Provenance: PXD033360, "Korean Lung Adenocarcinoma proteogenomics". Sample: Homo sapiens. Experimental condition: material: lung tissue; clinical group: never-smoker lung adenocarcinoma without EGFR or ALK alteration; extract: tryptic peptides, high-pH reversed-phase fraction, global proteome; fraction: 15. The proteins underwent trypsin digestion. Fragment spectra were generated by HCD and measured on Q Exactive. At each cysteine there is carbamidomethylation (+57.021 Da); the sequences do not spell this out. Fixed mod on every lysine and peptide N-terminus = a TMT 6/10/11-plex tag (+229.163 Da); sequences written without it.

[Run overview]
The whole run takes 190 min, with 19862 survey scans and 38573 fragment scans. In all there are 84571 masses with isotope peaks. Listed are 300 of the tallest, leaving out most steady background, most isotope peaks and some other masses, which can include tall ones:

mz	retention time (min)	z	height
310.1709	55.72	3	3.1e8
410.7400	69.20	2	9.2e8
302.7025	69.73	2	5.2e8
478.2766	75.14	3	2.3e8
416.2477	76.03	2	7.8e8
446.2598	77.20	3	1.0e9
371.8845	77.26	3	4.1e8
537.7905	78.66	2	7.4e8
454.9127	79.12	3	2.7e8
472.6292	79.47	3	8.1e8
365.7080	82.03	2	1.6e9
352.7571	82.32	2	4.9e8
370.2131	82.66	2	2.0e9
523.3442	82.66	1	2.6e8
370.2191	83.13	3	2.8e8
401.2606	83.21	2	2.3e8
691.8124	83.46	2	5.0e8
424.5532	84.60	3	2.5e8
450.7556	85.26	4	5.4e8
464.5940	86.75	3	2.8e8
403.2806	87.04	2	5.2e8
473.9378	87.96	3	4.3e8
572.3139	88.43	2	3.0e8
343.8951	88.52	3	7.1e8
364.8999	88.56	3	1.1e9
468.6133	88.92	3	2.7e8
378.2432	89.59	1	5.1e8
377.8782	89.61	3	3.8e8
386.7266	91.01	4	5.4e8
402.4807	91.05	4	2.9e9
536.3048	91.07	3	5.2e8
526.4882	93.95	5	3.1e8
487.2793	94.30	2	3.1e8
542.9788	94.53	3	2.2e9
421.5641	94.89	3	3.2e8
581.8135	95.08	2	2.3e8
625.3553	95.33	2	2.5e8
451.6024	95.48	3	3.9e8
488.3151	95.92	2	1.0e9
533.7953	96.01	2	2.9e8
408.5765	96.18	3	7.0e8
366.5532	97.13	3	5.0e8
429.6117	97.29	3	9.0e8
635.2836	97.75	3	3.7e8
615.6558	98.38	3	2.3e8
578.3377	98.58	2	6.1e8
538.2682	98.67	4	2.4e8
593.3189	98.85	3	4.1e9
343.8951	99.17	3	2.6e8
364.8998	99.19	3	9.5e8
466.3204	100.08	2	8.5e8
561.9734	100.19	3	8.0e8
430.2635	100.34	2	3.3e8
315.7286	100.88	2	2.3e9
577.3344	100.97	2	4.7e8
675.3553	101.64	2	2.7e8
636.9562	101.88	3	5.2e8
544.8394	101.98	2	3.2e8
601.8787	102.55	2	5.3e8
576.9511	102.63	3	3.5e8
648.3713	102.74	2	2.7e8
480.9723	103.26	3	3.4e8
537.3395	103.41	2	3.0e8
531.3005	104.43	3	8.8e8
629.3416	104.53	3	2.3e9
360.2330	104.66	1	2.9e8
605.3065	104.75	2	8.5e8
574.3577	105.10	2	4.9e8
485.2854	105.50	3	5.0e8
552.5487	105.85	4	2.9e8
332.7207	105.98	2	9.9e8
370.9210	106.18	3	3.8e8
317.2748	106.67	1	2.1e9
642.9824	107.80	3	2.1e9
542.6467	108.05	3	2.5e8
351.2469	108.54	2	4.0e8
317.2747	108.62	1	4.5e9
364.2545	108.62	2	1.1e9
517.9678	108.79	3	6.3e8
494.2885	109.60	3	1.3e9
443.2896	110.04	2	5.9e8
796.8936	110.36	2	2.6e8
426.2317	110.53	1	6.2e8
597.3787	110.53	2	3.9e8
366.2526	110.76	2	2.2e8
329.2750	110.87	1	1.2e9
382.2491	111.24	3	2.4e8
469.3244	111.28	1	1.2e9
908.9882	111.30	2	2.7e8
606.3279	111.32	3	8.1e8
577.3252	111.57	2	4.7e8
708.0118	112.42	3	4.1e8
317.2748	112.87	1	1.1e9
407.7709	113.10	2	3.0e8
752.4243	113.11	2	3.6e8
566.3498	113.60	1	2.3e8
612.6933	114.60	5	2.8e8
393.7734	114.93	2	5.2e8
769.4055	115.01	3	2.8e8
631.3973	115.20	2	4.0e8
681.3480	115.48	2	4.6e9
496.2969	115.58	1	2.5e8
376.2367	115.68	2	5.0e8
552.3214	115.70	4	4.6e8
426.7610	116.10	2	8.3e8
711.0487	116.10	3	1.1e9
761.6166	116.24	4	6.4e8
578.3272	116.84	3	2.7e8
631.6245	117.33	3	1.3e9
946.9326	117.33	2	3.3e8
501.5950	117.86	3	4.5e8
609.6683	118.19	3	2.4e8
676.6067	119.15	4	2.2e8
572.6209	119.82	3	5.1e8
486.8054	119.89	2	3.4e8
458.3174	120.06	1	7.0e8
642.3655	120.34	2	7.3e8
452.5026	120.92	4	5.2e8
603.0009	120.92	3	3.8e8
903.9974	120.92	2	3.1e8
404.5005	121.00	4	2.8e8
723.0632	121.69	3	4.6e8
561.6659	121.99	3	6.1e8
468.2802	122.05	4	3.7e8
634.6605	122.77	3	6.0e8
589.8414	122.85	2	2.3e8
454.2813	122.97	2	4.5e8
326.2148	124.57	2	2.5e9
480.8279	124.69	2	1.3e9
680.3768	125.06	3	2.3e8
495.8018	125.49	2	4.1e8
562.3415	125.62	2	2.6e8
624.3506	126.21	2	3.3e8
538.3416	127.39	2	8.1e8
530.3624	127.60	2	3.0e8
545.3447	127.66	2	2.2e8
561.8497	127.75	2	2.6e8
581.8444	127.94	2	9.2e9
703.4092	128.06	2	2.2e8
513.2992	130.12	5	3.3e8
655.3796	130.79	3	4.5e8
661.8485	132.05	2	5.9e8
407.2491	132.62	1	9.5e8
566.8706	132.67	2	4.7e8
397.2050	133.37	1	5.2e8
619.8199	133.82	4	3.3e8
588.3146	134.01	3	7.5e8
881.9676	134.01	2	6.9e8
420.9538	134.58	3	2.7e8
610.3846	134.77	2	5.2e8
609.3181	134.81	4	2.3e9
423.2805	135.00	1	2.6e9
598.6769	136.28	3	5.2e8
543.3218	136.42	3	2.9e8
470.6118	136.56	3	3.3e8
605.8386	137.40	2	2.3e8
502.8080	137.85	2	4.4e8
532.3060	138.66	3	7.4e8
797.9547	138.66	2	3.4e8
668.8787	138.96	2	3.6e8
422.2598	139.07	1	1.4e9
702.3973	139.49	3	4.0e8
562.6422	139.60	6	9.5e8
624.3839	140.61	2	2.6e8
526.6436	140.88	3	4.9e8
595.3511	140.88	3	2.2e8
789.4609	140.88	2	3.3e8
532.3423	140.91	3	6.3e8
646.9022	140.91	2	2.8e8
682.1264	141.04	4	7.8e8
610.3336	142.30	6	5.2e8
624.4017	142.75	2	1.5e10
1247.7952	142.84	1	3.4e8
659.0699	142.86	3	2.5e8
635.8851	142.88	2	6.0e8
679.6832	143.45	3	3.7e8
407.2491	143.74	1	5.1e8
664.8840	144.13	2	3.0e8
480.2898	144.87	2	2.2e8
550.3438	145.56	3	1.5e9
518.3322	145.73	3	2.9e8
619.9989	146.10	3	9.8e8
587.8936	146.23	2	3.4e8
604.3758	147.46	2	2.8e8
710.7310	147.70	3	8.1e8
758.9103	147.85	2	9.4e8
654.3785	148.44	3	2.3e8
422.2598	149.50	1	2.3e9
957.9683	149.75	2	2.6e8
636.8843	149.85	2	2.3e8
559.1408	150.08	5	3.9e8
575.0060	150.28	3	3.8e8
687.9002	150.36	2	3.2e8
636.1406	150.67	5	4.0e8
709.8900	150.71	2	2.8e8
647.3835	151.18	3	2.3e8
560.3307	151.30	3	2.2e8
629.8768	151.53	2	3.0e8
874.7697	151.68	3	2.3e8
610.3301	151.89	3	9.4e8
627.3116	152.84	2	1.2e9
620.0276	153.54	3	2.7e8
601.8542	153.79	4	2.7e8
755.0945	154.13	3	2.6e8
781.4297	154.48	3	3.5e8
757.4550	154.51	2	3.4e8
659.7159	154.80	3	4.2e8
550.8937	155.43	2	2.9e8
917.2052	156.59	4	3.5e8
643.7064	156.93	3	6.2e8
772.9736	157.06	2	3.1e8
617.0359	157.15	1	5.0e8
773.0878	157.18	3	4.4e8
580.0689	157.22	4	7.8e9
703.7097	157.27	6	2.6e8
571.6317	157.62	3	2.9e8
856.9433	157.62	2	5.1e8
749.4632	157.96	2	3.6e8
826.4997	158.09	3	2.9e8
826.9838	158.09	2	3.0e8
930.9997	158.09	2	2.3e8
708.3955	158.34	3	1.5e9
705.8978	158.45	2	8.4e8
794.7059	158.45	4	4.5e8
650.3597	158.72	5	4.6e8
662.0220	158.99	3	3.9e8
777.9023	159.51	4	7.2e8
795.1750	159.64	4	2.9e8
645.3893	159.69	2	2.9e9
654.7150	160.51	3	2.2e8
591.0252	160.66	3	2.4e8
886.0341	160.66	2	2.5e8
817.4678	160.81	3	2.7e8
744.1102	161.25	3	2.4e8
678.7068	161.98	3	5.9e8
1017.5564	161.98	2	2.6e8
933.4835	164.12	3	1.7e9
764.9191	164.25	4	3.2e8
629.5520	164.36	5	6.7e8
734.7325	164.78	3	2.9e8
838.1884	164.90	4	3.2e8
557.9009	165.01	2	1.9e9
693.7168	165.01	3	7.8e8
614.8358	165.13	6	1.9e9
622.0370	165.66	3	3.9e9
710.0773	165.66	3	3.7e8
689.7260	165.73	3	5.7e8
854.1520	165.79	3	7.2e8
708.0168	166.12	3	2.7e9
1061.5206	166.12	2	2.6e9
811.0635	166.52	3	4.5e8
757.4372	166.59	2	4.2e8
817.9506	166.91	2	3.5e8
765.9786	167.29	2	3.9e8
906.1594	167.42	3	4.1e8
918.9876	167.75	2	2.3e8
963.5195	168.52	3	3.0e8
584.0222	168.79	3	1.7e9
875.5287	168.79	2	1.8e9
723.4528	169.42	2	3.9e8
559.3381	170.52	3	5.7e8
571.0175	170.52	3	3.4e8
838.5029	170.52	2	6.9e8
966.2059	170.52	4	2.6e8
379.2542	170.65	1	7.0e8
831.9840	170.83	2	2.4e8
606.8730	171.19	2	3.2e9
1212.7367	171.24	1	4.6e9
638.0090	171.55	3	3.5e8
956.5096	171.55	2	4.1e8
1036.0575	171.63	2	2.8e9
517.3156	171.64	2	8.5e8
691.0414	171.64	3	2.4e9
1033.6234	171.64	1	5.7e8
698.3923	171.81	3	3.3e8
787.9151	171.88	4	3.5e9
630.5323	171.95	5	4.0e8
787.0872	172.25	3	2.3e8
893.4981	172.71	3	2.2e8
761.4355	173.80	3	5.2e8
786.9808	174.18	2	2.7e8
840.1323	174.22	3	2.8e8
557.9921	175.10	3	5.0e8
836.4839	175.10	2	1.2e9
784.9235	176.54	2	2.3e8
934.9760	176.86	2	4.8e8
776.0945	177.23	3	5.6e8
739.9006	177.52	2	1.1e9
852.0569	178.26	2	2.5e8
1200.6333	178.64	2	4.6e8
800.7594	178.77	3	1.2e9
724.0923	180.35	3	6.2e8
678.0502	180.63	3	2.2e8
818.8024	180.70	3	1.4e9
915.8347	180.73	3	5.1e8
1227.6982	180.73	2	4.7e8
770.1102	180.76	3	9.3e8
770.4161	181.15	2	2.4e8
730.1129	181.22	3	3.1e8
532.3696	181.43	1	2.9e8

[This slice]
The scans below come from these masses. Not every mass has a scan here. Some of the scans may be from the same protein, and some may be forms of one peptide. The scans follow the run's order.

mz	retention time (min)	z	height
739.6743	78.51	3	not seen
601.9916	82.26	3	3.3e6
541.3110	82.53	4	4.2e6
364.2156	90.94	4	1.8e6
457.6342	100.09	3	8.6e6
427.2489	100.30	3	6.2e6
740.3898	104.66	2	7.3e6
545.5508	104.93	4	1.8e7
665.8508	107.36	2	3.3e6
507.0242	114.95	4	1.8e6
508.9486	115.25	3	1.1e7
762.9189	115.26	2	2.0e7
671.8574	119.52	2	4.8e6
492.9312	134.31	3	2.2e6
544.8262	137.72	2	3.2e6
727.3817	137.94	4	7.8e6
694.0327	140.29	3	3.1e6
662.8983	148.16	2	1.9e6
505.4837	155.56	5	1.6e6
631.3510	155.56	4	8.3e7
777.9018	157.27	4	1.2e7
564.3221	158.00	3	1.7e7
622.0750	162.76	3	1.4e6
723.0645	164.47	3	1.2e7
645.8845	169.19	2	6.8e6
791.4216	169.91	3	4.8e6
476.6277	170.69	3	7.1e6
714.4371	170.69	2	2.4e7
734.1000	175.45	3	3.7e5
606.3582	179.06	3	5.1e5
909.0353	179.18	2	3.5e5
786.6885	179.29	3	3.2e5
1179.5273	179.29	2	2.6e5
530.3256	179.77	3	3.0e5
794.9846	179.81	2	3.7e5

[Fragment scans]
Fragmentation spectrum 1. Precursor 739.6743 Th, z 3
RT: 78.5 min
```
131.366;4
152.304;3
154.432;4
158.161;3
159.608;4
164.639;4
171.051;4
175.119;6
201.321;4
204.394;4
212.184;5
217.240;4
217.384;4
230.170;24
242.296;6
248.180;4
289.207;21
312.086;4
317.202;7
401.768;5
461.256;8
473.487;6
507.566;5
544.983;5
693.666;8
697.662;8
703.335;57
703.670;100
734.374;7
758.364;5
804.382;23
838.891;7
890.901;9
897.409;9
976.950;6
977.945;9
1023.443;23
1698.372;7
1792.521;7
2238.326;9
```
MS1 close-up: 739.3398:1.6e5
Peak annotations: none
Proposed sequence: no confident match

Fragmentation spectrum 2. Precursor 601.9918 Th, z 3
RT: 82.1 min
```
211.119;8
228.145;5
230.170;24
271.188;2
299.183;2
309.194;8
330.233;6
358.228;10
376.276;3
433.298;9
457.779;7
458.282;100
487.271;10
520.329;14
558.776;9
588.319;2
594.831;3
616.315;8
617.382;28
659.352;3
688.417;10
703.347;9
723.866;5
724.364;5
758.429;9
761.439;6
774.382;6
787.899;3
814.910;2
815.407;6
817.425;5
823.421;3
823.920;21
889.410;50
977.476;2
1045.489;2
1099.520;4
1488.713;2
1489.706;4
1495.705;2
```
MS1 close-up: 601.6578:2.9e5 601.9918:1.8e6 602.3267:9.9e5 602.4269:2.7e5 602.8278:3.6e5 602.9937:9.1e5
Peak annotations: 376.276 [y1 +K] | 433.298 [y2 +G] | 520.329 [y3 +S] | 617.382 [y4 +P] | 309.194 [y4++] | 688.417 [y5 +A] | 458.282 [y7++ +AR] | 594.831 [y10++ +SAD] | 659.352 [y11++ +E] | 723.866 [y12++ +E] | 358.228 [b1 +Q] | 487.271 [b2 +E] | 616.315 [b3 +E] | 703.347 [b4 +S] | 774.382 [b5 +A] | 889.410 [b6 +D] | 558.776 [b8++ +AR] | 1099.520 [b8-NH3] | 330.233 [a1] | 588.319 [a3] | 228.145 [AR internal] | 299.183 [ARA internal] | 230.170 [tag ion] | 724.364 [y12++ 13C]
Proposed sequence: QEESADARAPSGK (99%)
Source protein: Protein flightless-1 homolog (FLII, Q13045)

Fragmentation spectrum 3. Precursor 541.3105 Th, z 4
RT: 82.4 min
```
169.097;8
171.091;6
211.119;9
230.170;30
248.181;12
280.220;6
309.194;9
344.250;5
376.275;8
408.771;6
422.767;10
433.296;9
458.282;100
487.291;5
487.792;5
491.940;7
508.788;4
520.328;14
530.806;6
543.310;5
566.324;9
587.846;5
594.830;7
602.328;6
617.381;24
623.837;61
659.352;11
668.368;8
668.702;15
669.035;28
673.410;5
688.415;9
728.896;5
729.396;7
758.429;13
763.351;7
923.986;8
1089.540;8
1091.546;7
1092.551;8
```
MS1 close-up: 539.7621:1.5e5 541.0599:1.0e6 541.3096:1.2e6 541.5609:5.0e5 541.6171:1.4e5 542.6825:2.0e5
Peak annotations: 376.275 [y1 +K] | 433.296 [y2 +G] | 520.328 [y3 +S] | 617.381 [y4 +P] | 309.194 [y4++] | 688.415 [y5 +A] | 458.282 [y7++ +AR] | 594.830 [y10++ +SAD] | 422.767 [b3++ +KQE] | 487.291 [b4++ +E] | 530.806 [b5++ +S] | 566.324 [b6++ +A] | 623.837 [b7++ +D] | 659.352 [b8++ +A] | 491.940 [b9+++ +R] | 728.896 [b9-NH3++] | 169.097 [AP internal] | 230.170 [tag ion] | 487.792 [b4++ 13C] | 729.396 [b9-NH3++ 13C]
Proposed sequence: KQEESADARAPSGK as its M+1 isotope (99%)
Source protein: Protein flightless-1 homolog (FLII, Q13045)

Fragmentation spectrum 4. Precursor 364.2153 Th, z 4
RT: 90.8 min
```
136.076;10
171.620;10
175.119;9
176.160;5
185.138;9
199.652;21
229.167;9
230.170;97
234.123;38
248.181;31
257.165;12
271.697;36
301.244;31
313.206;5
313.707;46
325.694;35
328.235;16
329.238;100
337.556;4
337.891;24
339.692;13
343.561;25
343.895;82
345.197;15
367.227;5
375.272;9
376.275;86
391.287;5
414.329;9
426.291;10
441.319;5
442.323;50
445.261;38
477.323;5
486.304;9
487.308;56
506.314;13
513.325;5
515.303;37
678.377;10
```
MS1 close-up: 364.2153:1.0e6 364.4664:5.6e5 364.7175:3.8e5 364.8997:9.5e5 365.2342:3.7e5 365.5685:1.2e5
Peak annotations: none
Proposed sequence: none found

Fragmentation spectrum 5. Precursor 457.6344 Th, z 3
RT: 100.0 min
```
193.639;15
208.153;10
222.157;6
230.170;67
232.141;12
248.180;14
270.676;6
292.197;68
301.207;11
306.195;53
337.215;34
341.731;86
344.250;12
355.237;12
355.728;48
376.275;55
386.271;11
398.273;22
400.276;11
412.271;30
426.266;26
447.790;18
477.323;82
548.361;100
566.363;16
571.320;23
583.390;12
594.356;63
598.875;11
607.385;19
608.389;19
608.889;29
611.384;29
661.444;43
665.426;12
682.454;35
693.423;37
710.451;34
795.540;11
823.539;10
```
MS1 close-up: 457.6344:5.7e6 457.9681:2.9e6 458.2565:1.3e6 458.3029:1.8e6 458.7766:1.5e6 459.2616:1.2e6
Peak annotations: 376.275 [y1 +K] | 477.323 [y2 +T] | 548.361 [y3 +A] | 661.444 [y4 +L] | 386.271 [b1 +R] | 193.639 [b1++] | 270.676 [b3++ +GP] | 611.384 [b4 +A] | 306.195 [b4++] | 710.451 [b5 +V] | 355.728 [b5++] | 823.539 [b6 +L] | 412.271 [b6++] | 447.790 [b7++ +A] | 426.266 [b2-NH3] | 594.356 [b4-NH3] | 693.423 [b5-NH3] | 583.390 [a4] | 682.454 [a5] | 795.540 [a6] | 355.237 [AVLA internal] | 230.170 [tag ion]
Proposed sequence: RGPAVLATK (99%)
Source protein: Unconventional myosin-VI (MYO6, Q9UM54)

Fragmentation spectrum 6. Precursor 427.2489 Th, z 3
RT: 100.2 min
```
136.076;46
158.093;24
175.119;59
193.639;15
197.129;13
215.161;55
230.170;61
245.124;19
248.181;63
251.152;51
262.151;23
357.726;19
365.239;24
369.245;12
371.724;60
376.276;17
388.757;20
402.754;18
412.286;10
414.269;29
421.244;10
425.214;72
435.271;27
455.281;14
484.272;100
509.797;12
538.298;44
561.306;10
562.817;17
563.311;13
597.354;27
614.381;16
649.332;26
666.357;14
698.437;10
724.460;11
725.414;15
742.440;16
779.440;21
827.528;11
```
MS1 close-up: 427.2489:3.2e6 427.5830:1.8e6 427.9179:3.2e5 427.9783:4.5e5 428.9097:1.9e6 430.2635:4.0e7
Peak annotations: 175.119 [y1 +R] | 262.151 [y2 +S] | 425.214 [y3 +Y] | 538.298 [y4 +I] | 666.357 [y5 +Q] | 779.440 [y6 +L] | 193.639 [b1++ +R] | 251.152 [b2++ +D] | 614.381 [b3 +L] | 742.440 [b4 +Q] | 371.724 [b4++] | 509.797 [b6++ +IY] | 158.093 [y1-NH3] | 245.124 [y2-NH3] | 649.332 [y5-NH3] | 484.272 [b2-NH3] | 597.354 [b3-NH3] | 725.414 [b4-NH3] | 421.244 [parent-H2O+++] | 136.076 [imm. Y] | 230.170 [tag ion]
Proposed sequence: RDLQIYSR (99%)
Source protein: Unconventional myosin-Ic (MYO1C, O00159)

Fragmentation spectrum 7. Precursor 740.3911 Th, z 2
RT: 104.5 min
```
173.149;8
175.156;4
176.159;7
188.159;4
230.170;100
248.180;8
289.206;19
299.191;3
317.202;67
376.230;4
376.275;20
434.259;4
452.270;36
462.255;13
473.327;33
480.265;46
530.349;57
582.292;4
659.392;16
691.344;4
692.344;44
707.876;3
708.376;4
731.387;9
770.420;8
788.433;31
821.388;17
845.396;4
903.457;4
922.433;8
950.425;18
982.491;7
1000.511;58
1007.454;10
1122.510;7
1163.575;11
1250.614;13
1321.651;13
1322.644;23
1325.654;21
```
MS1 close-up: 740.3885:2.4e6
Peak annotations: 376.275 [y1 +K] | 473.327 [y2 +P] | 530.349 [y3 +G] | 659.392 [y4 +E] | 788.433 [y5 +E] | 903.457 [y6 +D] | 1000.511 [y7 +P] | 1163.575 [y8 +Y] | 582.292 [y8++] | 317.202 [b1 +S] | 480.265 [b2 +Y] | 692.344 [b4 +PD] | 821.388 [b5 +E] | 950.425 [b6 +E] | 1007.454 [b7 +G] | 770.420 [y5-H2O] | 462.255 [b2-H2O] | 289.206 [a1] | 452.270 [a2] | 922.433 [a6] | 731.387 [parent-H2O++] | 230.170 [tag ion]
Proposed sequence: SYPDEEGPK (99%)
Source protein: Procollagen galactosyltransferase 1 (COLGALT1, Q8NBJ5)

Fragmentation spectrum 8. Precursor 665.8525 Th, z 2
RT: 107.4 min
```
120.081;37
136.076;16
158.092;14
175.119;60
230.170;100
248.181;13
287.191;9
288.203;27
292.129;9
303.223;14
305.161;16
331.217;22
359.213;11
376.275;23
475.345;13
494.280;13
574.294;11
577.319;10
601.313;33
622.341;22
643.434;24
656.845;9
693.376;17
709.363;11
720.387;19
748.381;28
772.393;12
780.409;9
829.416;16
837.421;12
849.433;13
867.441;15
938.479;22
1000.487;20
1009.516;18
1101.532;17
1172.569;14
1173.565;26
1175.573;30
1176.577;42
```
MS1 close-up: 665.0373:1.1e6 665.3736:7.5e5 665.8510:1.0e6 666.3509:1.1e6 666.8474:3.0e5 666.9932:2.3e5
Peak annotations: 175.119 [y1 +R] | 709.363 [y7] | 837.421 [y8 +Q] | 1000.487 [y9 +Y] | 331.217 [b1 +T] | 494.280 [b2 +Y] | 622.341 [b3 +Q] | 693.376 [b4 +A] | 780.409 [b5 +S] | 867.441 [b6 +S] | 938.479 [b7 +A] | 1009.516 [b8 +A] | 158.092 [y1-NH3] | 305.161 [y2-NH3] | 849.433 [b6-H2O] | 303.223 [a1] | 656.845 [parent-H2O++] | 292.129 [YQ internal] | 120.081 [imm. F] | 136.076 [imm. Y] | 230.170 [tag ion]
Proposed sequence: TYQASSAAFR (99%)
Source protein: Protein FAM168A (FAM168A, Q92567)

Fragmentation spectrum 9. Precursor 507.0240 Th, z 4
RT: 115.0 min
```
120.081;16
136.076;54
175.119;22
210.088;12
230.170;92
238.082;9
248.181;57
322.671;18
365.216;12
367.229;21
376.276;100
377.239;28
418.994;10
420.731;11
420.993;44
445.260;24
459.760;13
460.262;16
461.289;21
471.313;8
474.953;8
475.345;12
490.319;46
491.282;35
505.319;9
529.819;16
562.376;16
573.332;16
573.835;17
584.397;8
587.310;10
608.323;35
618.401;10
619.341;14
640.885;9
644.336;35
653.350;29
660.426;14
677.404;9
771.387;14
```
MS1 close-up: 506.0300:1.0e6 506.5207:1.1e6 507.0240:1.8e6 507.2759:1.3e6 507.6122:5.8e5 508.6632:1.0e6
Peak annotations: 376.276 [y1 +K] | 505.319 [y2 +E] | 618.401 [y3 +I] | 461.289 [y5++ +FR] | 529.819 [y6++ +H] | 573.332 [y7++ +S] | 653.350 [y8++ +C] | 377.239 [b1 +F] | 491.282 [b2 +N] | 619.341 [b3 +Q] | 120.081 [imm. F] | 230.170 [tag ion] | 573.835 [y7++ 13C]
Proposed sequence: FNQTCSHFRIEK (99%)
Source protein: Protein mono-ADP-ribosyltransferase PARP14 (PARP14, Q460N5)

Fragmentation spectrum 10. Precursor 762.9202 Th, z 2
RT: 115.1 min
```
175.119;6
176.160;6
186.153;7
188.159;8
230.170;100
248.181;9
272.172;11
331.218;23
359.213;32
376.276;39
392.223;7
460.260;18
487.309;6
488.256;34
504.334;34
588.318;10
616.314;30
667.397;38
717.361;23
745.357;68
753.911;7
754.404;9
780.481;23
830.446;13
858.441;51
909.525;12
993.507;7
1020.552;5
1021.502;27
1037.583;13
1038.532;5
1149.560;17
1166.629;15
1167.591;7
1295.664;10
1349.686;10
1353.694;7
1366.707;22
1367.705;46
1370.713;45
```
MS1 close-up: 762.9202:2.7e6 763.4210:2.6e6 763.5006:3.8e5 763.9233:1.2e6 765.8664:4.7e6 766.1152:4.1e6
Peak annotations: 376.276 [y1 +K] | 504.334 [y2 +Q] | 667.397 [y3 +Y] | 780.481 [y4 +L] | 909.525 [y5 +E] | 1037.583 [y6 +Q] | 1166.629 [y7 +E] | 359.213 [b1 +E] | 488.256 [b2 +E] | 616.314 [b3 +Q] | 745.357 [b4 +E] | 858.441 [b5 +L] | 1021.502 [b6 +Y] | 1149.560 [b7 +Q] | 487.309 [y2-NH3] | 1020.552 [y6-NH3] | 331.218 [a1] | 460.260 [a2] | 588.318 [a3] | 717.361 [a4] | 830.446 [a5] | 993.507 [a6] | 753.911 [parent-H2O++] | 754.404 [parent-NH3++] | 230.170 [tag ion]
Proposed sequence: EEQELYQK (99%)
Source protein: Unconventional myosin-VI (MYO6, Q9UM54)

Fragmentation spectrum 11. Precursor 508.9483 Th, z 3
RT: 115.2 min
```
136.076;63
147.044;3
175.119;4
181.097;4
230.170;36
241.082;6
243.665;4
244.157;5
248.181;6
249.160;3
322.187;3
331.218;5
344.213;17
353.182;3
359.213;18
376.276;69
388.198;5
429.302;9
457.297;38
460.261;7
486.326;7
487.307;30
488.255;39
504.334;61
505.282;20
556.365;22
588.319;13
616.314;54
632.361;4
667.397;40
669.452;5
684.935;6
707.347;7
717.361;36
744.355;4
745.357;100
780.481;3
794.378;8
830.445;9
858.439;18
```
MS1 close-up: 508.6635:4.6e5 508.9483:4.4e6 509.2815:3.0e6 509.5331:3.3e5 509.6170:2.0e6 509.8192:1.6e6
The same neutral mass as scan 10, at another charge and at about the same time. Shared peaks include that scan's b2, b3, b4, b5, y1, y2, y3 and y4.
Peak annotations: 376.276 [y1 +K] | 504.334 [y2 +Q] | 667.397 [y3 +Y] | 780.481 [y4 +L] | 359.213 [b1 +E] | 488.255 [b2 +E] | 616.314 [b3 +Q] | 745.357 [b4 +E] | 858.439 [b5 +L] | 486.326 [y2-H2O] | 487.307 [y2-NH3] | 244.157 [y2-NH3++] | 331.218 [a1] | 460.261 [a2] | 588.319 [a3] | 717.361 [a4] | 830.445 [a5] | 136.076 [imm. Y] | 230.170 [tag ion]
Proposed sequence: EEQELYQK (99%)
Source protein: Unconventional myosin-VI (MYO6, Q9UM54)

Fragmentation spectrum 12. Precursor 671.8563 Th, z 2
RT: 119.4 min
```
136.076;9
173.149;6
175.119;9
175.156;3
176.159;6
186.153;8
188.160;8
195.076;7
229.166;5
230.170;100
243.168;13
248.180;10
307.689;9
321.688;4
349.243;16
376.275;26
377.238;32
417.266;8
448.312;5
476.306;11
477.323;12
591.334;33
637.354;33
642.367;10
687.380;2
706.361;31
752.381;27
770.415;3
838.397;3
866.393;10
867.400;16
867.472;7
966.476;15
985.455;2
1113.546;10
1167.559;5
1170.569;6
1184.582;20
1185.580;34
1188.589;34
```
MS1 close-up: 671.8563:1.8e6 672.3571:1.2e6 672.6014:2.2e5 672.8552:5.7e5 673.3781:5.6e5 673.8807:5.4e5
Peak annotations: 376.275 [y1 +K] | 477.323 [y2 +T] | 637.354 [y3 +C] | 752.381 [y4 +D] | 867.400 [y5 +D] | 966.476 [y6 +V] | 377.238 [b1 +F] | 476.306 [b2 +V] | 591.334 [b3 +D] | 706.361 [b4 +D] | 866.393 [b5 +C] | 349.243 [a1] | 448.312 [a2] | 838.397 [a5] | 230.170 [tag ion]
Proposed sequence: FVDDCTK (99%)
Source protein: Protein mono-ADP-ribosyltransferase PARP14 (PARP14, Q460N5)

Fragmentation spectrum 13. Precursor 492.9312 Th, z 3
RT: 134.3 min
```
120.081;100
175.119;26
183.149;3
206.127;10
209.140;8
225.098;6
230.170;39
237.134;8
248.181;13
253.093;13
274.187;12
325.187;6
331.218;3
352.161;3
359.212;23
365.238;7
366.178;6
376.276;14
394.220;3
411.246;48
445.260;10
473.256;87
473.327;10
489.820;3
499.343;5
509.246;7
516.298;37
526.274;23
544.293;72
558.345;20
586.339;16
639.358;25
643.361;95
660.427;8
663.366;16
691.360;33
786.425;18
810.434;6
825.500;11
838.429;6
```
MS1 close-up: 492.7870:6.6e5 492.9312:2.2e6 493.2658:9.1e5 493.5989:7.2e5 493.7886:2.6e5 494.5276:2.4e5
Peak annotations: 175.119 [y1 +R] | 274.187 [y2 +V] | 411.246 [y3 +H] | 206.127 [y3++] | 526.274 [y4 +D] | 639.358 [y5 +L] | 786.425 [y6 +F] | 359.212 [b1 +E] | 473.256 [b2 +N] | 544.293 [b3 +A] | 691.360 [b4 +F] | 838.429 [b5 +F] | 394.220 [y3-NH3] | 509.246 [y4-NH3] | 331.218 [a1] | 445.260 [a2] | 516.298 [a3] | 663.366 [a4] | 810.434 [a5] | 209.140 [HV-CO internal] | 225.098 [DH-CO internal] | 237.134 [HV internal] | 253.093 [DH internal] | 352.161 [DHV internal] | 366.178 [AFF internal] | 120.081 [imm. F] | 230.170 [tag ion]
Proposed sequence: ENAFFLDHVR (99%)
Source protein: Unconventional myosin-Ic (MYO1C, O00159)

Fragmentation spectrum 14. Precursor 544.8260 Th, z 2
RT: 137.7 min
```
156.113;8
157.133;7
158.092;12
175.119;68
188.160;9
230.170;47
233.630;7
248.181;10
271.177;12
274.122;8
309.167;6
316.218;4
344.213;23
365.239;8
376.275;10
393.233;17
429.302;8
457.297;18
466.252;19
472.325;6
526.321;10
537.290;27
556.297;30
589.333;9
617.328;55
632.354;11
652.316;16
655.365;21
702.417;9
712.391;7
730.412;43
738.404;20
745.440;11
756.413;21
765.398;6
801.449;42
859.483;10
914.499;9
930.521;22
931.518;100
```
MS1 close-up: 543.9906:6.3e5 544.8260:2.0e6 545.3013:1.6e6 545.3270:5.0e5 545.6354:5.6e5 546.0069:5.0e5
Peak annotations: 175.119 [y1 +R] | 472.325 [y4 +LAL] | 632.354 [y5 +C] | 745.440 [y6 +L] | 344.213 [b1 +N] | 457.297 [b2 +L] | 617.328 [b3 +C] | 730.412 [b4 +L] | 801.449 [b5 +A] | 158.092 [y1-NH3] | 271.177 [y2-NH3] | 316.218 [a1] | 429.302 [a2] | 589.333 [a3] | 702.417 [a4] | 274.122 [LC internal] | 230.170 [tag ion]
Proposed sequence: NLCLALR (99%)
Source protein: NACHT, LRR and PYD domains-containing protein 2 (NLRP2, Q9NX02)
Likely also present: YYVTIIDAPGHR/3 at m/z 545.30, with 466.252 [y4] | 537.290 [y5] | 556.297 [b2] | 652.316 [y6] | 655.365 [b3] | 756.413 [b4] | 765.398 [y7]

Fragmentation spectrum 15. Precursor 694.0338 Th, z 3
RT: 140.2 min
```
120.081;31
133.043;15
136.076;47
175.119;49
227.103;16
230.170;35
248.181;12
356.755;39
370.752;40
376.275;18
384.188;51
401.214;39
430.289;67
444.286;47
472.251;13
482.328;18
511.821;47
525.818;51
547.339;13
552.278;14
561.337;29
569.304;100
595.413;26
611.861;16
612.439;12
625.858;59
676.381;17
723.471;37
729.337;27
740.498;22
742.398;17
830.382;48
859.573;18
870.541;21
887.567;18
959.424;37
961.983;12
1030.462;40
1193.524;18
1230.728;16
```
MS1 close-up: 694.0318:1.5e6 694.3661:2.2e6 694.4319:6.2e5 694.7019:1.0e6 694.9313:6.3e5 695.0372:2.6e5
Peak annotations: 175.119 [y1 +R] | 401.214 [y3 +PE] | 472.251 [y4 +A] | 569.304 [y5 +P] | 729.337 [y6 +C] | 830.382 [y7 +T] | 959.424 [y8 +E] | 1030.462 [y9 +A] | 1193.524 [y10 +Y] | 612.439 [b3 +RLL] | 740.498 [b4 +Q] | 370.752 [b4++] | 887.567 [b5 +F] | 444.286 [b5++] | 525.818 [b6++ +Y] | 561.337 [b7++ +A] | 625.858 [b8++ +E] | 676.381 [b9++ +T] | 384.188 [y3-NH3] | 552.278 [y5-NH3] | 482.328 [b2-NH3] | 595.413 [b3-NH3] | 723.471 [b4-NH3] | 870.541 [b5-NH3] | 859.573 [a5] | 227.103 [PE internal] | 120.081 [imm. F] | 133.043 [imm. C(cam)] | 136.076 [imm. Y] | 230.170 [tag ion]
Proposed sequence: RLLQFYAETCPAPER (99%)
Source protein: Unconventional myosin-Ic (MYO1C, O00159)

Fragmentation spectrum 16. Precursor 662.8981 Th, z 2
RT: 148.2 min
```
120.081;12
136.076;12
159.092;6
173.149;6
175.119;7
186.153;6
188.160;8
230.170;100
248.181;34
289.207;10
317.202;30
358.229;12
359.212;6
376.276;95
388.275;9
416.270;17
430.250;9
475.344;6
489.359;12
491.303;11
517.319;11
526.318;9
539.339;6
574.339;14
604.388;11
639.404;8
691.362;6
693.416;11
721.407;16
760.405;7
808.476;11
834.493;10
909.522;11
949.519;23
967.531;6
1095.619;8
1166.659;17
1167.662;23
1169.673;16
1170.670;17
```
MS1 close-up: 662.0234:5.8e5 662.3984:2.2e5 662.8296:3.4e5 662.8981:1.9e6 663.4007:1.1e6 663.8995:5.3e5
Peak annotations: 376.276 [y1 +K] | 491.303 [y2 +D] | 604.388 [y3 +L] | 808.476 [y5 +GF] | 909.522 [y6 +T] | 317.202 [b1 +S] | 416.270 [b2 +V] | 517.319 [b3 +T] | 574.339 [b4 +G] | 721.407 [b5 +F] | 834.493 [b6 +L] | 949.519 [b7 +D] | 289.207 [a1] | 388.275 [a2] | 693.416 [a5] | 120.081 [imm. F] | 230.170 [tag ion]
Proposed sequence: SVTGFLDK (99%)
Source protein: Unconventional myosin-Ic (MYO1C, O00159)

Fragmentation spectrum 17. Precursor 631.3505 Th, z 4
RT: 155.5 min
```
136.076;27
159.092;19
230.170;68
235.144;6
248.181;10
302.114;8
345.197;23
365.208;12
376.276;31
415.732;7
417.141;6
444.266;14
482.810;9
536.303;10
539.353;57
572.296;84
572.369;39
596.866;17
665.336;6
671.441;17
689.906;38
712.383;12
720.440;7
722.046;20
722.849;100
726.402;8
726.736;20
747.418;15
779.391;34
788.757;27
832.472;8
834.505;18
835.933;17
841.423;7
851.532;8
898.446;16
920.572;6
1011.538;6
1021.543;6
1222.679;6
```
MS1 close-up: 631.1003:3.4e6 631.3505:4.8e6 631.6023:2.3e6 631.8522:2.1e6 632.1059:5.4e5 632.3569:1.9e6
Peak annotations: 376.276 [y1 +K] | 851.532 [y5] | 482.810 [y6++ +I] | 539.353 [y7++ +L] | 596.866 [y8++ +D] | 689.906 [y9++ +W] | 747.418 [y10++ +D] | 832.472 [y12++ +GL] | 726.402 [y16+++] | 345.197 [b1 +D] | 444.266 [b2 +V] | 365.208 [b4++ +ER] | 572.296 [b8++] | 665.336 [b9++ +W] | 722.849 [b10++ +D] | 779.391 [b11++ +L] | 835.933 [b12++ +I] | 572.369 [y3-NH3] | 671.441 [y4-NH3] | 834.505 [y5-NH3] | 712.383 [b4-NH3] | 841.423 [b5-NH3] | 898.446 [b6-NH3] | 1011.538 [b7-NH3] | 302.114 [DW internal] | 417.141 [DWD internal] | 136.076 [imm. Y] | 159.092 [imm. W] | 230.170 [tag ion] | 726.736 [y16+++ 13C]
Proposed sequence: DVEREGLDWDLIYVGRK as its M+1 isotope (99%)
Source protein: Procollagen galactosyltransferase 1 (COLGALT1, Q8NBJ5)

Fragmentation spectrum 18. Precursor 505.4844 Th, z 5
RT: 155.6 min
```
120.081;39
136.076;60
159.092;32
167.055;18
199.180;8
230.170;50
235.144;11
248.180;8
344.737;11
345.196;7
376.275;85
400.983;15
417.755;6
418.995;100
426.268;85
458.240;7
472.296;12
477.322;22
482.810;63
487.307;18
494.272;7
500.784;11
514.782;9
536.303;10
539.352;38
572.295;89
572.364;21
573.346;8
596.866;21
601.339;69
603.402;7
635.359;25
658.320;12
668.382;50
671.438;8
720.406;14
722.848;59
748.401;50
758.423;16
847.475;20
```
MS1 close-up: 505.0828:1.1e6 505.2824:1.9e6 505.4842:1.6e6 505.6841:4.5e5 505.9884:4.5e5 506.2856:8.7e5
Peak annotations: 376.275 [y1 +K] | 344.737 [y4++ +VGR] | 426.268 [y5++ +Y] | 482.810 [y6++ +I] | 539.352 [y7++ +L] | 596.866 [y8++ +D] | 345.196 [b1 +D] | 458.240 [b6++] | 514.782 [b7++ +L] | 572.295 [b8++ +D] | 722.848 [b10++ +WD] | 671.438 [y4-NH3] | 417.755 [y5-NH3++] | 136.076 [imm. Y] | 159.092 [imm. W] | 230.170 [tag ion]
Proposed sequence: DVEREGLDWDLIYVGRK as its M+2 isotope (99%)
Source protein: Procollagen galactosyltransferase 1 (COLGALT1, Q8NBJ5)

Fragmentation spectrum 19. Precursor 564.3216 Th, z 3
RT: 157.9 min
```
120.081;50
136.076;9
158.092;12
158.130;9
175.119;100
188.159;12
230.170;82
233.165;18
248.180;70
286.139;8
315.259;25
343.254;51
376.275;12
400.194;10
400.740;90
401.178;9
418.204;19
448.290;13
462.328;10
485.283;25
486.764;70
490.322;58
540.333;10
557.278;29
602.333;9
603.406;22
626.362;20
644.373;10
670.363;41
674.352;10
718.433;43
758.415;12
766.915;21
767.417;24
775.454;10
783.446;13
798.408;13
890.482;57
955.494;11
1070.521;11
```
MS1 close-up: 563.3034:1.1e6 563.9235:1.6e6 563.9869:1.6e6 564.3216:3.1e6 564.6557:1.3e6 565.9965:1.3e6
Peak annotations: 175.119 [y1 +R] | 418.204 [y3 +QD] | 400.740 [y6++ +ILR] | 486.764 [y8++ +GD] | 674.352 [y11++ +FLD] | 343.254 [b1 +L] | 490.322 [b2 +F] | 603.406 [b3 +L] | 718.433 [b4 +D] | 775.454 [b5 +G] | 890.482 [b6 +D] | 758.415 [b11++] | 158.092 [y1-NH3] | 400.194 [y3-H2O] | 401.178 [y3-NH3] | 557.278 [y4-NH3] | 670.363 [y5-NH3] | 783.446 [y6-NH3] | 955.494 [y8-NH3] | 1070.521 [y9-NH3] | 315.259 [a1] | 462.328 [a2] | 286.139 [LDG internal] | 120.081 [imm. F] | 230.170 [tag ion]
Proposed sequence: LFLDGDILRQDR as its M+1 isotope (99%)
Source protein: NACHT, LRR and PYD domains-containing protein 2 (NLRP2, Q9NX02) (or a close relative)

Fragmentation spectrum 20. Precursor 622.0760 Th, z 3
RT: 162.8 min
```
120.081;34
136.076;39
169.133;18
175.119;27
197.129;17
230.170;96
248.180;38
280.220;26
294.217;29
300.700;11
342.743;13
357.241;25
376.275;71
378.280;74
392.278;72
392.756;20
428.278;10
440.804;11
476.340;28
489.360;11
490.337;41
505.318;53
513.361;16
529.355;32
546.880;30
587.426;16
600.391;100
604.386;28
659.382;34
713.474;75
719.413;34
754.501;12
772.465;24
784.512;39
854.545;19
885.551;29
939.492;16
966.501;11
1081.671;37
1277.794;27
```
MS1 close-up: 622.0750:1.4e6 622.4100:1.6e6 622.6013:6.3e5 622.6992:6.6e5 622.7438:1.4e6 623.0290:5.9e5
Peak annotations: 175.119 [y1 +R] | 659.382 [y6] | 772.465 [y7 +L] | 885.551 [y8 +L] | 1081.671 [y10 +PV] | 1277.794 [y12 +PV] | 587.426 [b1 +K] | 294.217 [b1++] | 342.743 [b2++ +P] | 392.278 [b3++ +V] | 440.804 [b4++ +P] | 490.337 [b5++ +V] | 546.880 [b6++ +L] | 230.170 [tag ion]
Proposed sequence: KPVPVLLGSLLNR (99%)
Source protein: NACHT, LRR and PYD domains-containing protein 2 (NLRP2, Q9NX02)

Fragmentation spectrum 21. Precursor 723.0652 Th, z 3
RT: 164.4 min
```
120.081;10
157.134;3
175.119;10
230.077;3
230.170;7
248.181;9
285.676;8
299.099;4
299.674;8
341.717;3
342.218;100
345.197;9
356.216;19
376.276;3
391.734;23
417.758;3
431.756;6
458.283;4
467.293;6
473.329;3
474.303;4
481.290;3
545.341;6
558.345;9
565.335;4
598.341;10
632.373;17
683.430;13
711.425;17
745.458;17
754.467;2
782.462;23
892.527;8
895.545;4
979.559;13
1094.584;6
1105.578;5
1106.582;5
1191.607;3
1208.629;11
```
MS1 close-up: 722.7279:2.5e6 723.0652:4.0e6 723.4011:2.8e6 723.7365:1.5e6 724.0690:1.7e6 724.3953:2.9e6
Peak annotations: 175.119 [y1 +R] | 474.303 [y4 +SLV] | 545.341 [y5 +A] | 632.373 [y6 +S] | 745.458 [y7 +L] | 892.527 [y8 +F] | 979.559 [y9 +S] | 1094.584 [y10 +D] | 1208.629 [y11 +N] | 345.197 [b1 +D] | 458.283 [b2 +L] | 1191.607 [y11-NH3] | 598.341 [b4-CH4SO] | 711.425 [b5-CH4SO] | 782.462 [b6-CH4SO] | 895.545 [b7-CH4SO] | 120.081 [imm. F] | 230.170 [tag ion]
Proposed sequence: DLM[+15.9949]GLAINDSFLSASLVR (90%)
Source protein: NACHT, LRR and PYD domains-containing protein 2 (NLRP2, Q9NX02)

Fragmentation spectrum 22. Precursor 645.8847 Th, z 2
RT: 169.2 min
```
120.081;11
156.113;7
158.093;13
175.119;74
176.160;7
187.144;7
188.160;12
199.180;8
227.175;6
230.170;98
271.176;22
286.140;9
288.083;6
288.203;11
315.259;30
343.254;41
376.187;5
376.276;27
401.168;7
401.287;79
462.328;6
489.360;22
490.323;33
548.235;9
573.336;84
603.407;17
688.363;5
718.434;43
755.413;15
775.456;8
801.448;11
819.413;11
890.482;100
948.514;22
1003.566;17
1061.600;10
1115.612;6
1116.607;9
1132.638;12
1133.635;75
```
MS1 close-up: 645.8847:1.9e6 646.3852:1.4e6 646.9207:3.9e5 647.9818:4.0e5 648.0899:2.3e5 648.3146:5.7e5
Peak annotations: 175.119 [y1 +R] | 288.203 [y2 +L] | 401.287 [y3 +I] | 573.336 [y5 +GD] | 688.363 [y6 +D] | 801.448 [y7 +L] | 948.514 [y8 +F] | 343.254 [b1 +L] | 490.323 [b2 +F] | 603.407 [b3 +L] | 718.434 [b4 +D] | 775.456 [b5 +G] | 890.482 [b6 +D] | 1003.566 [b7 +I] | 158.093 [y1-NH3] | 271.176 [y2-NH3] | 315.259 [a1] | 462.328 [a2] | 199.180 [IL-CO internal] | 227.175 [IL internal] | 286.140 [LDG internal] | 288.083 [DGD internal] | 376.187 [FLD internal] | 401.168 [LDGD internal] | 120.081 [imm. F] | 230.170 [tag ion]
Proposed sequence: LFLDGDILR (99%)
Source protein: NACHT, LRR and PYD domains-containing protein 2 (NLRP2, Q9NX02) (or a close relative)

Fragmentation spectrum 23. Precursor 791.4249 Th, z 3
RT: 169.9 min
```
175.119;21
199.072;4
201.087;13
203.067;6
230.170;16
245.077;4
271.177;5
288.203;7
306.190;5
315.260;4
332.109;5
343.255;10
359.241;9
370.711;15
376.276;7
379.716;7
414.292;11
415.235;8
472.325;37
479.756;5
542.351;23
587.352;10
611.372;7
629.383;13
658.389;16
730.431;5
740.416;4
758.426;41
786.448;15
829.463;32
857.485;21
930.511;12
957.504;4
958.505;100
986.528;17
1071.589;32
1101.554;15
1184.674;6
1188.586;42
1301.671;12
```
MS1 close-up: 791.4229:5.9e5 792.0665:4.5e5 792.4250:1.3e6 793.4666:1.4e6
Peak annotations: 175.119 [y1 +R] | 288.203 [y2 +L] | 359.241 [y3 +A] | 472.325 [y4 +L] | 587.352 [y5 +D] | 658.389 [y6 +A] | 786.448 [y7 +Q] | 857.485 [y8 +A] | 986.528 [y9 +E] | 1101.554 [y10 +D] | 1188.586 [y11 +S] | 1301.671 [y12 +I] | 343.255 [b1 +I] | 414.292 [b2 +A] | 542.351 [b3 +Q] | 629.383 [b4 +S] | 758.426 [b5 +E] | 829.463 [b6 +A] | 958.505 [b7 +E] | 1071.589 [b8 +L] | 1184.674 [b9 +I] | 271.177 [y2-NH3] | 611.372 [b4-H2O] | 740.416 [b5-H2O] | 315.260 [a1] | 730.431 [a5] | 930.511 [a7] | 201.087 [EA internal] | 203.067 [SD internal] | 245.077 [DE internal] | 332.109 [SDE internal] | 230.170 [tag ion]
Proposed sequence: IAQSEAELISDEAQADLALR (99%)
Source protein: Unconventional myosin-VI (MYO6, Q9UM54)

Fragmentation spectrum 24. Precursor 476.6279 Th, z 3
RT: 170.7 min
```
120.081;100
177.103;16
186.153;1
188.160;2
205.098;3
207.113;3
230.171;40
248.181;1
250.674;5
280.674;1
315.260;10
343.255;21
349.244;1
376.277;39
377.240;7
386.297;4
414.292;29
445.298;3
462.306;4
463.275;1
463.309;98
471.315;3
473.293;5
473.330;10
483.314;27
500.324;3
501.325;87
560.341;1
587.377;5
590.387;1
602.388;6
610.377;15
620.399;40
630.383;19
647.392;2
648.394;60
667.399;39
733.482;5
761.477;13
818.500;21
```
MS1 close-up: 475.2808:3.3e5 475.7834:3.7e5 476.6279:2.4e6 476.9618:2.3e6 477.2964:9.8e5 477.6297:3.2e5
Peak annotations: 376.277 [y1 +K] | 463.309 [y2 +S] | 610.377 [y3 +F] | 667.399 [y4 +G] | 343.255 [b1 +L] | 414.292 [b2 +A] | 501.325 [b3 +S] | 648.394 [b4 +F] | 761.477 [b5 +L] | 818.500 [b6 +G] | 445.298 [y2-H2O] | 483.314 [b3-H2O] | 630.383 [b4-H2O] | 315.260 [a1] | 386.297 [a2] | 473.330 [a3] | 620.399 [a4] | 733.482 [a5] | 177.103 [GF-CO internal] | 205.098 [GF internal] | 120.081 [imm. F] | 230.171 [tag ion]
Proposed sequence: LASFLGFSK (99%)
Source protein: Protein mono-ADP-ribosyltransferase PARP14 (PARP14, Q460N5)

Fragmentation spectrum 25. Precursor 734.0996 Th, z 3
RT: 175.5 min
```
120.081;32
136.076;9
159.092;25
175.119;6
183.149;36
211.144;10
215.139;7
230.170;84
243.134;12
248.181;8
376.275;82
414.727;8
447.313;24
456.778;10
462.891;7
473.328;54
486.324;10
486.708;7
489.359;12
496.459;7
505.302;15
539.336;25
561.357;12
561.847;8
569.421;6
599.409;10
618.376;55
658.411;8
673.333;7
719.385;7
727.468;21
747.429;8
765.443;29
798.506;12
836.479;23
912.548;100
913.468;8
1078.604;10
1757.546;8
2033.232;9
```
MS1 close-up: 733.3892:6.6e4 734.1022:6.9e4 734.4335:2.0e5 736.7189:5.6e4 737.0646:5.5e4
Peak annotations: 376.275 [y1 +K] | 447.313 [y2 +A] | 561.357 [y3 +N] | 618.376 [y4 +G] | 765.443 [y5 +F] | 836.479 [y6 +A] | 1078.604 [y8 +LE] | 727.468 [b4] | 798.506 [b5 +A] | 912.548 [b6 +N] | 456.778 [b6++] | 505.302 [b7++ +P] | 561.847 [b8++ +L] | 183.149 [PL-CO internal] | 211.144 [PL internal] | 215.139 [LE-CO internal] | 243.134 [LE internal] | 120.081 [imm. F] | 230.170 [tag ion]
Proposed sequence: RIVEANPLLEAFGNAK (99%)
Source protein: Unconventional myosin-VI (MYO6, Q9UM54)

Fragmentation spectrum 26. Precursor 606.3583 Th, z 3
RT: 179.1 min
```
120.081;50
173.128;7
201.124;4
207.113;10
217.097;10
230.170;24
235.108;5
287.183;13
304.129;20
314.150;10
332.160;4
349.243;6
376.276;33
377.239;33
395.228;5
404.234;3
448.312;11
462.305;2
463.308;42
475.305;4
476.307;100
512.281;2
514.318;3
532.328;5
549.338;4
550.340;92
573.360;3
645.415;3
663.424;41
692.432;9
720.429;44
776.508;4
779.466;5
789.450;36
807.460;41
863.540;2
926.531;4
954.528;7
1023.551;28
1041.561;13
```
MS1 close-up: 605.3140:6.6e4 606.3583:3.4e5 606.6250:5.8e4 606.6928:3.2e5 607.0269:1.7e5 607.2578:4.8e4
Peak annotations: 376.276 [y1 +K] | 463.308 [y2 +S] | 550.340 [y3 +S] | 663.424 [y4 +L] | 776.508 [y5 +L] | 863.540 [y6 +S] | 377.239 [b1 +F] | 476.307 [b2 +V] | 573.360 [b3 +P] | 720.429 [b4 +F] | 807.460 [b5 +S] | 954.528 [b6 +F] | 1041.561 [b7 +S] | 532.328 [y3-H2O] | 645.415 [y4-H2O] | 789.450 [b5-H2O] | 1023.551 [b7-H2O] | 349.243 [a1] | 448.312 [a2] | 692.432 [a4] | 779.466 [a5] | 926.531 [a6] | 173.128 [SL-CO internal] | 201.124 [SL internal] | 207.113 [FS-CO internal] | 217.097 [FS-H2O internal] | 235.108 [FS internal] | 314.150 [PFS-H2O internal] | 332.160 [PFS internal] | 120.081 [imm. F] | 230.170 [tag ion]
Proposed sequence: FVPFSFSLLSSK (99%)
Source protein: V-type proton ATPase 116 kDa subunit a 2 (ATP6V0A2, Q9Y487)

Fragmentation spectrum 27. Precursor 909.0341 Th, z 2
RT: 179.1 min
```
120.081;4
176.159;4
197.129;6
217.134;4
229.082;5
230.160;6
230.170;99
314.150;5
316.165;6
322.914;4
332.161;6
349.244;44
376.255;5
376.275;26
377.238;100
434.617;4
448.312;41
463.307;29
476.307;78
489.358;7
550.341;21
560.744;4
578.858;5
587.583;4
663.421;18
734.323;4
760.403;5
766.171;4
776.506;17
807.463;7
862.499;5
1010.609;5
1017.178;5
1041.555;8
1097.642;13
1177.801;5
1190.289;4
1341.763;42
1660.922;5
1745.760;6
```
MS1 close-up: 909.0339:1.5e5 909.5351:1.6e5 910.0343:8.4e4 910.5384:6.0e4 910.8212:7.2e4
The same neutral mass as scan 26, in a different charge state and at about the same time. Shared peaks include that scan's b2, b5, b7, y1, y2, y3, y4 and y5.
Peak annotations: 376.275 [y1 +K] | 463.307 [y2 +S] | 550.341 [y3 +S] | 663.421 [y4 +L] | 776.506 [y5 +L] | 1010.609 [y7 +FS] | 1097.642 [y8 +S] | 1341.763 [y10 +PF] | 377.238 [b1 +F] | 476.307 [b2 +V] | 807.463 [b5 +PFS] | 1041.555 [b7 +FS] | 349.244 [a1] | 448.312 [a2] | 197.129 [VP internal] | 314.150 [PFS-H2O internal] | 332.161 [PFS internal] | 120.081 [imm. F] | 230.170 [tag ion]
Proposed sequence: FVPFSFSLLSSK (99%)
Source protein: V-type proton ATPase 116 kDa subunit a 2 (ATP6V0A2, Q9Y487)

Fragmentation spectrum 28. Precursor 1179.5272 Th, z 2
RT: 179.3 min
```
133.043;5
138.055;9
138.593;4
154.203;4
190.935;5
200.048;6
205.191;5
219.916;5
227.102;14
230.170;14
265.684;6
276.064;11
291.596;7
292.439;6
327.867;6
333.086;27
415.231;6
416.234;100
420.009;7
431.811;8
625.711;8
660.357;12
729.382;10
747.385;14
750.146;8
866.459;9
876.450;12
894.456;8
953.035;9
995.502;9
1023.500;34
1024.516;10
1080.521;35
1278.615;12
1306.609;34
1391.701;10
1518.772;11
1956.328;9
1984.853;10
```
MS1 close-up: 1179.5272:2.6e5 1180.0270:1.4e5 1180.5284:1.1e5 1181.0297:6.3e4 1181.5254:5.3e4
Peak annotations: 416.234 [b2 +AD] | 660.357 [b4 +PF] | 747.385 [b5 +S] | 894.456 [b6 +F] | 1023.500 [b7 +E] | 1080.521 [b8 +G] | 1306.609 [b10 +PE] | 1518.772 [b12 +IV] | 729.382 [b5-H2O] | 876.450 [b6-H2O] | 866.459 [a6] | 995.502 [a7] | 1278.615 [a10] | 227.102 [PE internal] | 276.064 [DC internal] | 333.086 [CDG internal] | 133.043 [imm. C(cam)] | 230.170 [tag ion]
Proposed sequence: ADPFSFEGPEIVDCDGCTI (90%)
Source protein: Nucleosome assembly protein 1-like 4 (NAP1L4, Q99733)

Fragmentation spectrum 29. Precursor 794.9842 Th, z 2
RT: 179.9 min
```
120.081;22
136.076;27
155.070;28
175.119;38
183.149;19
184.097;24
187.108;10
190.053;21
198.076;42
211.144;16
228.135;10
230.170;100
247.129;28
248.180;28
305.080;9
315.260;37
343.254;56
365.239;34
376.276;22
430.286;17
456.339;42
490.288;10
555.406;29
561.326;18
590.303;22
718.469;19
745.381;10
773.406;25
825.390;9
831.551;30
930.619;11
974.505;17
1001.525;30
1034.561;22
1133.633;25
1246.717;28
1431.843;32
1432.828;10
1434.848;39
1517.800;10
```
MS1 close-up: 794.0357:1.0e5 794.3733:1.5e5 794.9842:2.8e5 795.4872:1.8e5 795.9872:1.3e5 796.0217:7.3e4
Peak annotations: 175.119 [y1 +R] | 1034.561 [y8] | 1133.633 [y9 +V] | 1246.717 [y10 +L] | 343.254 [b1 +I] | 456.339 [b2 +L] | 555.406 [b3 +V] | 718.469 [b4 +Y] | 831.551 [b5 +L] | 930.619 [b6 +V] | 315.260 [a1] | 136.076 [imm. Y] | 230.170 [tag ion]
Proposed sequence: ILVYLVQEINR (99%)
Source protein: V-type proton ATPase 116 kDa subunit a 2 (ATP6V0A2, Q9Y487)

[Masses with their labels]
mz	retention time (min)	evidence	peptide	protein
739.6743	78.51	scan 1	unlabelled	-
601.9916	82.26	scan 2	QEESADARAPSGK	FLII
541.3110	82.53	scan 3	KQEESADARAPSGK as its M+1 isotope	FLII
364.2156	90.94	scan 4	unlabelled	-
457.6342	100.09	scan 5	RGPAVLATK	MYO6
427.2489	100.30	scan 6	RDLQIYSR	MYO1C
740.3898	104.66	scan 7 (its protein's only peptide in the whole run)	SYPDEEGPK	COLGALT1 (rests on one peptide)
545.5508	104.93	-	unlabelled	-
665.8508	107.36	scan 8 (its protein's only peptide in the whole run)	TYQASSAAFR	FAM168A (rests on one peptide)
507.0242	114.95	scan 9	FNQTCSHFRIEK	PARP14
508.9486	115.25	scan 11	EEQELYQK	MYO6
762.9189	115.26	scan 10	EEQELYQK	MYO6
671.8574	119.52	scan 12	FVDDCTK	PARP14
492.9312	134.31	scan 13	ENAFFLDHVR	MYO1C
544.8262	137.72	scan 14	NLCLALR	NLRP2
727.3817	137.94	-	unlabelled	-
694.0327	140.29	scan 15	RLLQFYAETCPAPER	MYO1C
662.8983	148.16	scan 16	SVTGFLDK	MYO1C
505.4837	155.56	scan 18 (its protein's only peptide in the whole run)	DVEREGLDWDLIYVGRK as its M+2 isotope	COLGALT1 (rests on one peptide)
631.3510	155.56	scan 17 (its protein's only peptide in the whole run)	DVEREGLDWDLIYVGRK as its M+1 isotope	COLGALT1 (rests on one peptide)
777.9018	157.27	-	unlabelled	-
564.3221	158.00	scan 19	LFLDGDILRQDR as its M+1 isotope	NLRP2 (or a close relative)
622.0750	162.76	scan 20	KPVPVLLGSLLNR	NLRP2
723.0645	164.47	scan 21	DLM[+15.9949]GLAINDSFLSASLVR	NLRP2
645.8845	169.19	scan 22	LFLDGDILR	NLRP2 (or a close relative)
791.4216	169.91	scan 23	IAQSEAELISDEAQADLALR	MYO6
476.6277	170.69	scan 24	LASFLGFSK	PARP14
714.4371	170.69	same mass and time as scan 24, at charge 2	LASFLGFSK	PARP14
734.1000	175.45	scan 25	RIVEANPLLEAFGNAK	MYO6
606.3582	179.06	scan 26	FVPFSFSLLSSK	ATP6V0A2
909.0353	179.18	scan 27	FVPFSFSLLSSK	ATP6V0A2
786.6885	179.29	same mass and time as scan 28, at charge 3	ADPFSFEGPEIVDCDGCTI	NAP1L4
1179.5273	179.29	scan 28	ADPFSFEGPEIVDCDGCTI	NAP1L4
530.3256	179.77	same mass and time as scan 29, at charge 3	ILVYLVQEINR	ATP6V0A2
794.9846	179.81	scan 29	ILVYLVQEINR	ATP6V0A2

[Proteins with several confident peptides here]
- Scans 2 and 3: 2 peptides of Protein flightless-1 homolog (FLII, Q13045). These scans cover residues 459-472 of its 1269 residues.
- Scans 5, 10, 11, 23 and 25: 4 peptides of Unconventional myosin-VI (MYO6, Q9UM54). These scans cover residues 181-196, 491-498, 1016-1035 and 1068-1076 of its 1294 residues.
- Scans 6, 13, 15 and 16: 4 peptides of Unconventional myosin-Ic (MYO1C, O00159). These scans cover residues 91-98, 152-166, 554-561 and 804-813 of its 1063 residues.
- Scans 7, 17 and 18: 2 peptides of Procollagen galactosyltransferase 1 (COLGALT1, Q8NBJ5). These scans cover residues 125-133 and 454-470 of its 622 residues.
- Scans 9, 12 and 24: 3 peptides of Protein mono-ADP-ribosyltransferase PARP14 (PARP14, Q460N5). These scans cover residues 204-210, 1401-1409 and 1636-1647 of its 1801 residues.
- Scans 14, 19, 20, 21 and 22: 5 peptides of NACHT, LRR and PYD domains-containing protein 2 (NLRP2, Q9NX02). These scans cover residues 312-324, 482-493, 700-717 and 746-752 of its 1062 residues. 2 of the peptides could also come from a close relative.
- Scans 26, 27 and 29: 2 peptides of V-type proton ATPase 116 kDa subunit a 2 (ATP6V0A2, Q9Y487). These scans cover residues 64-74 and 837-848 of its 856 residues.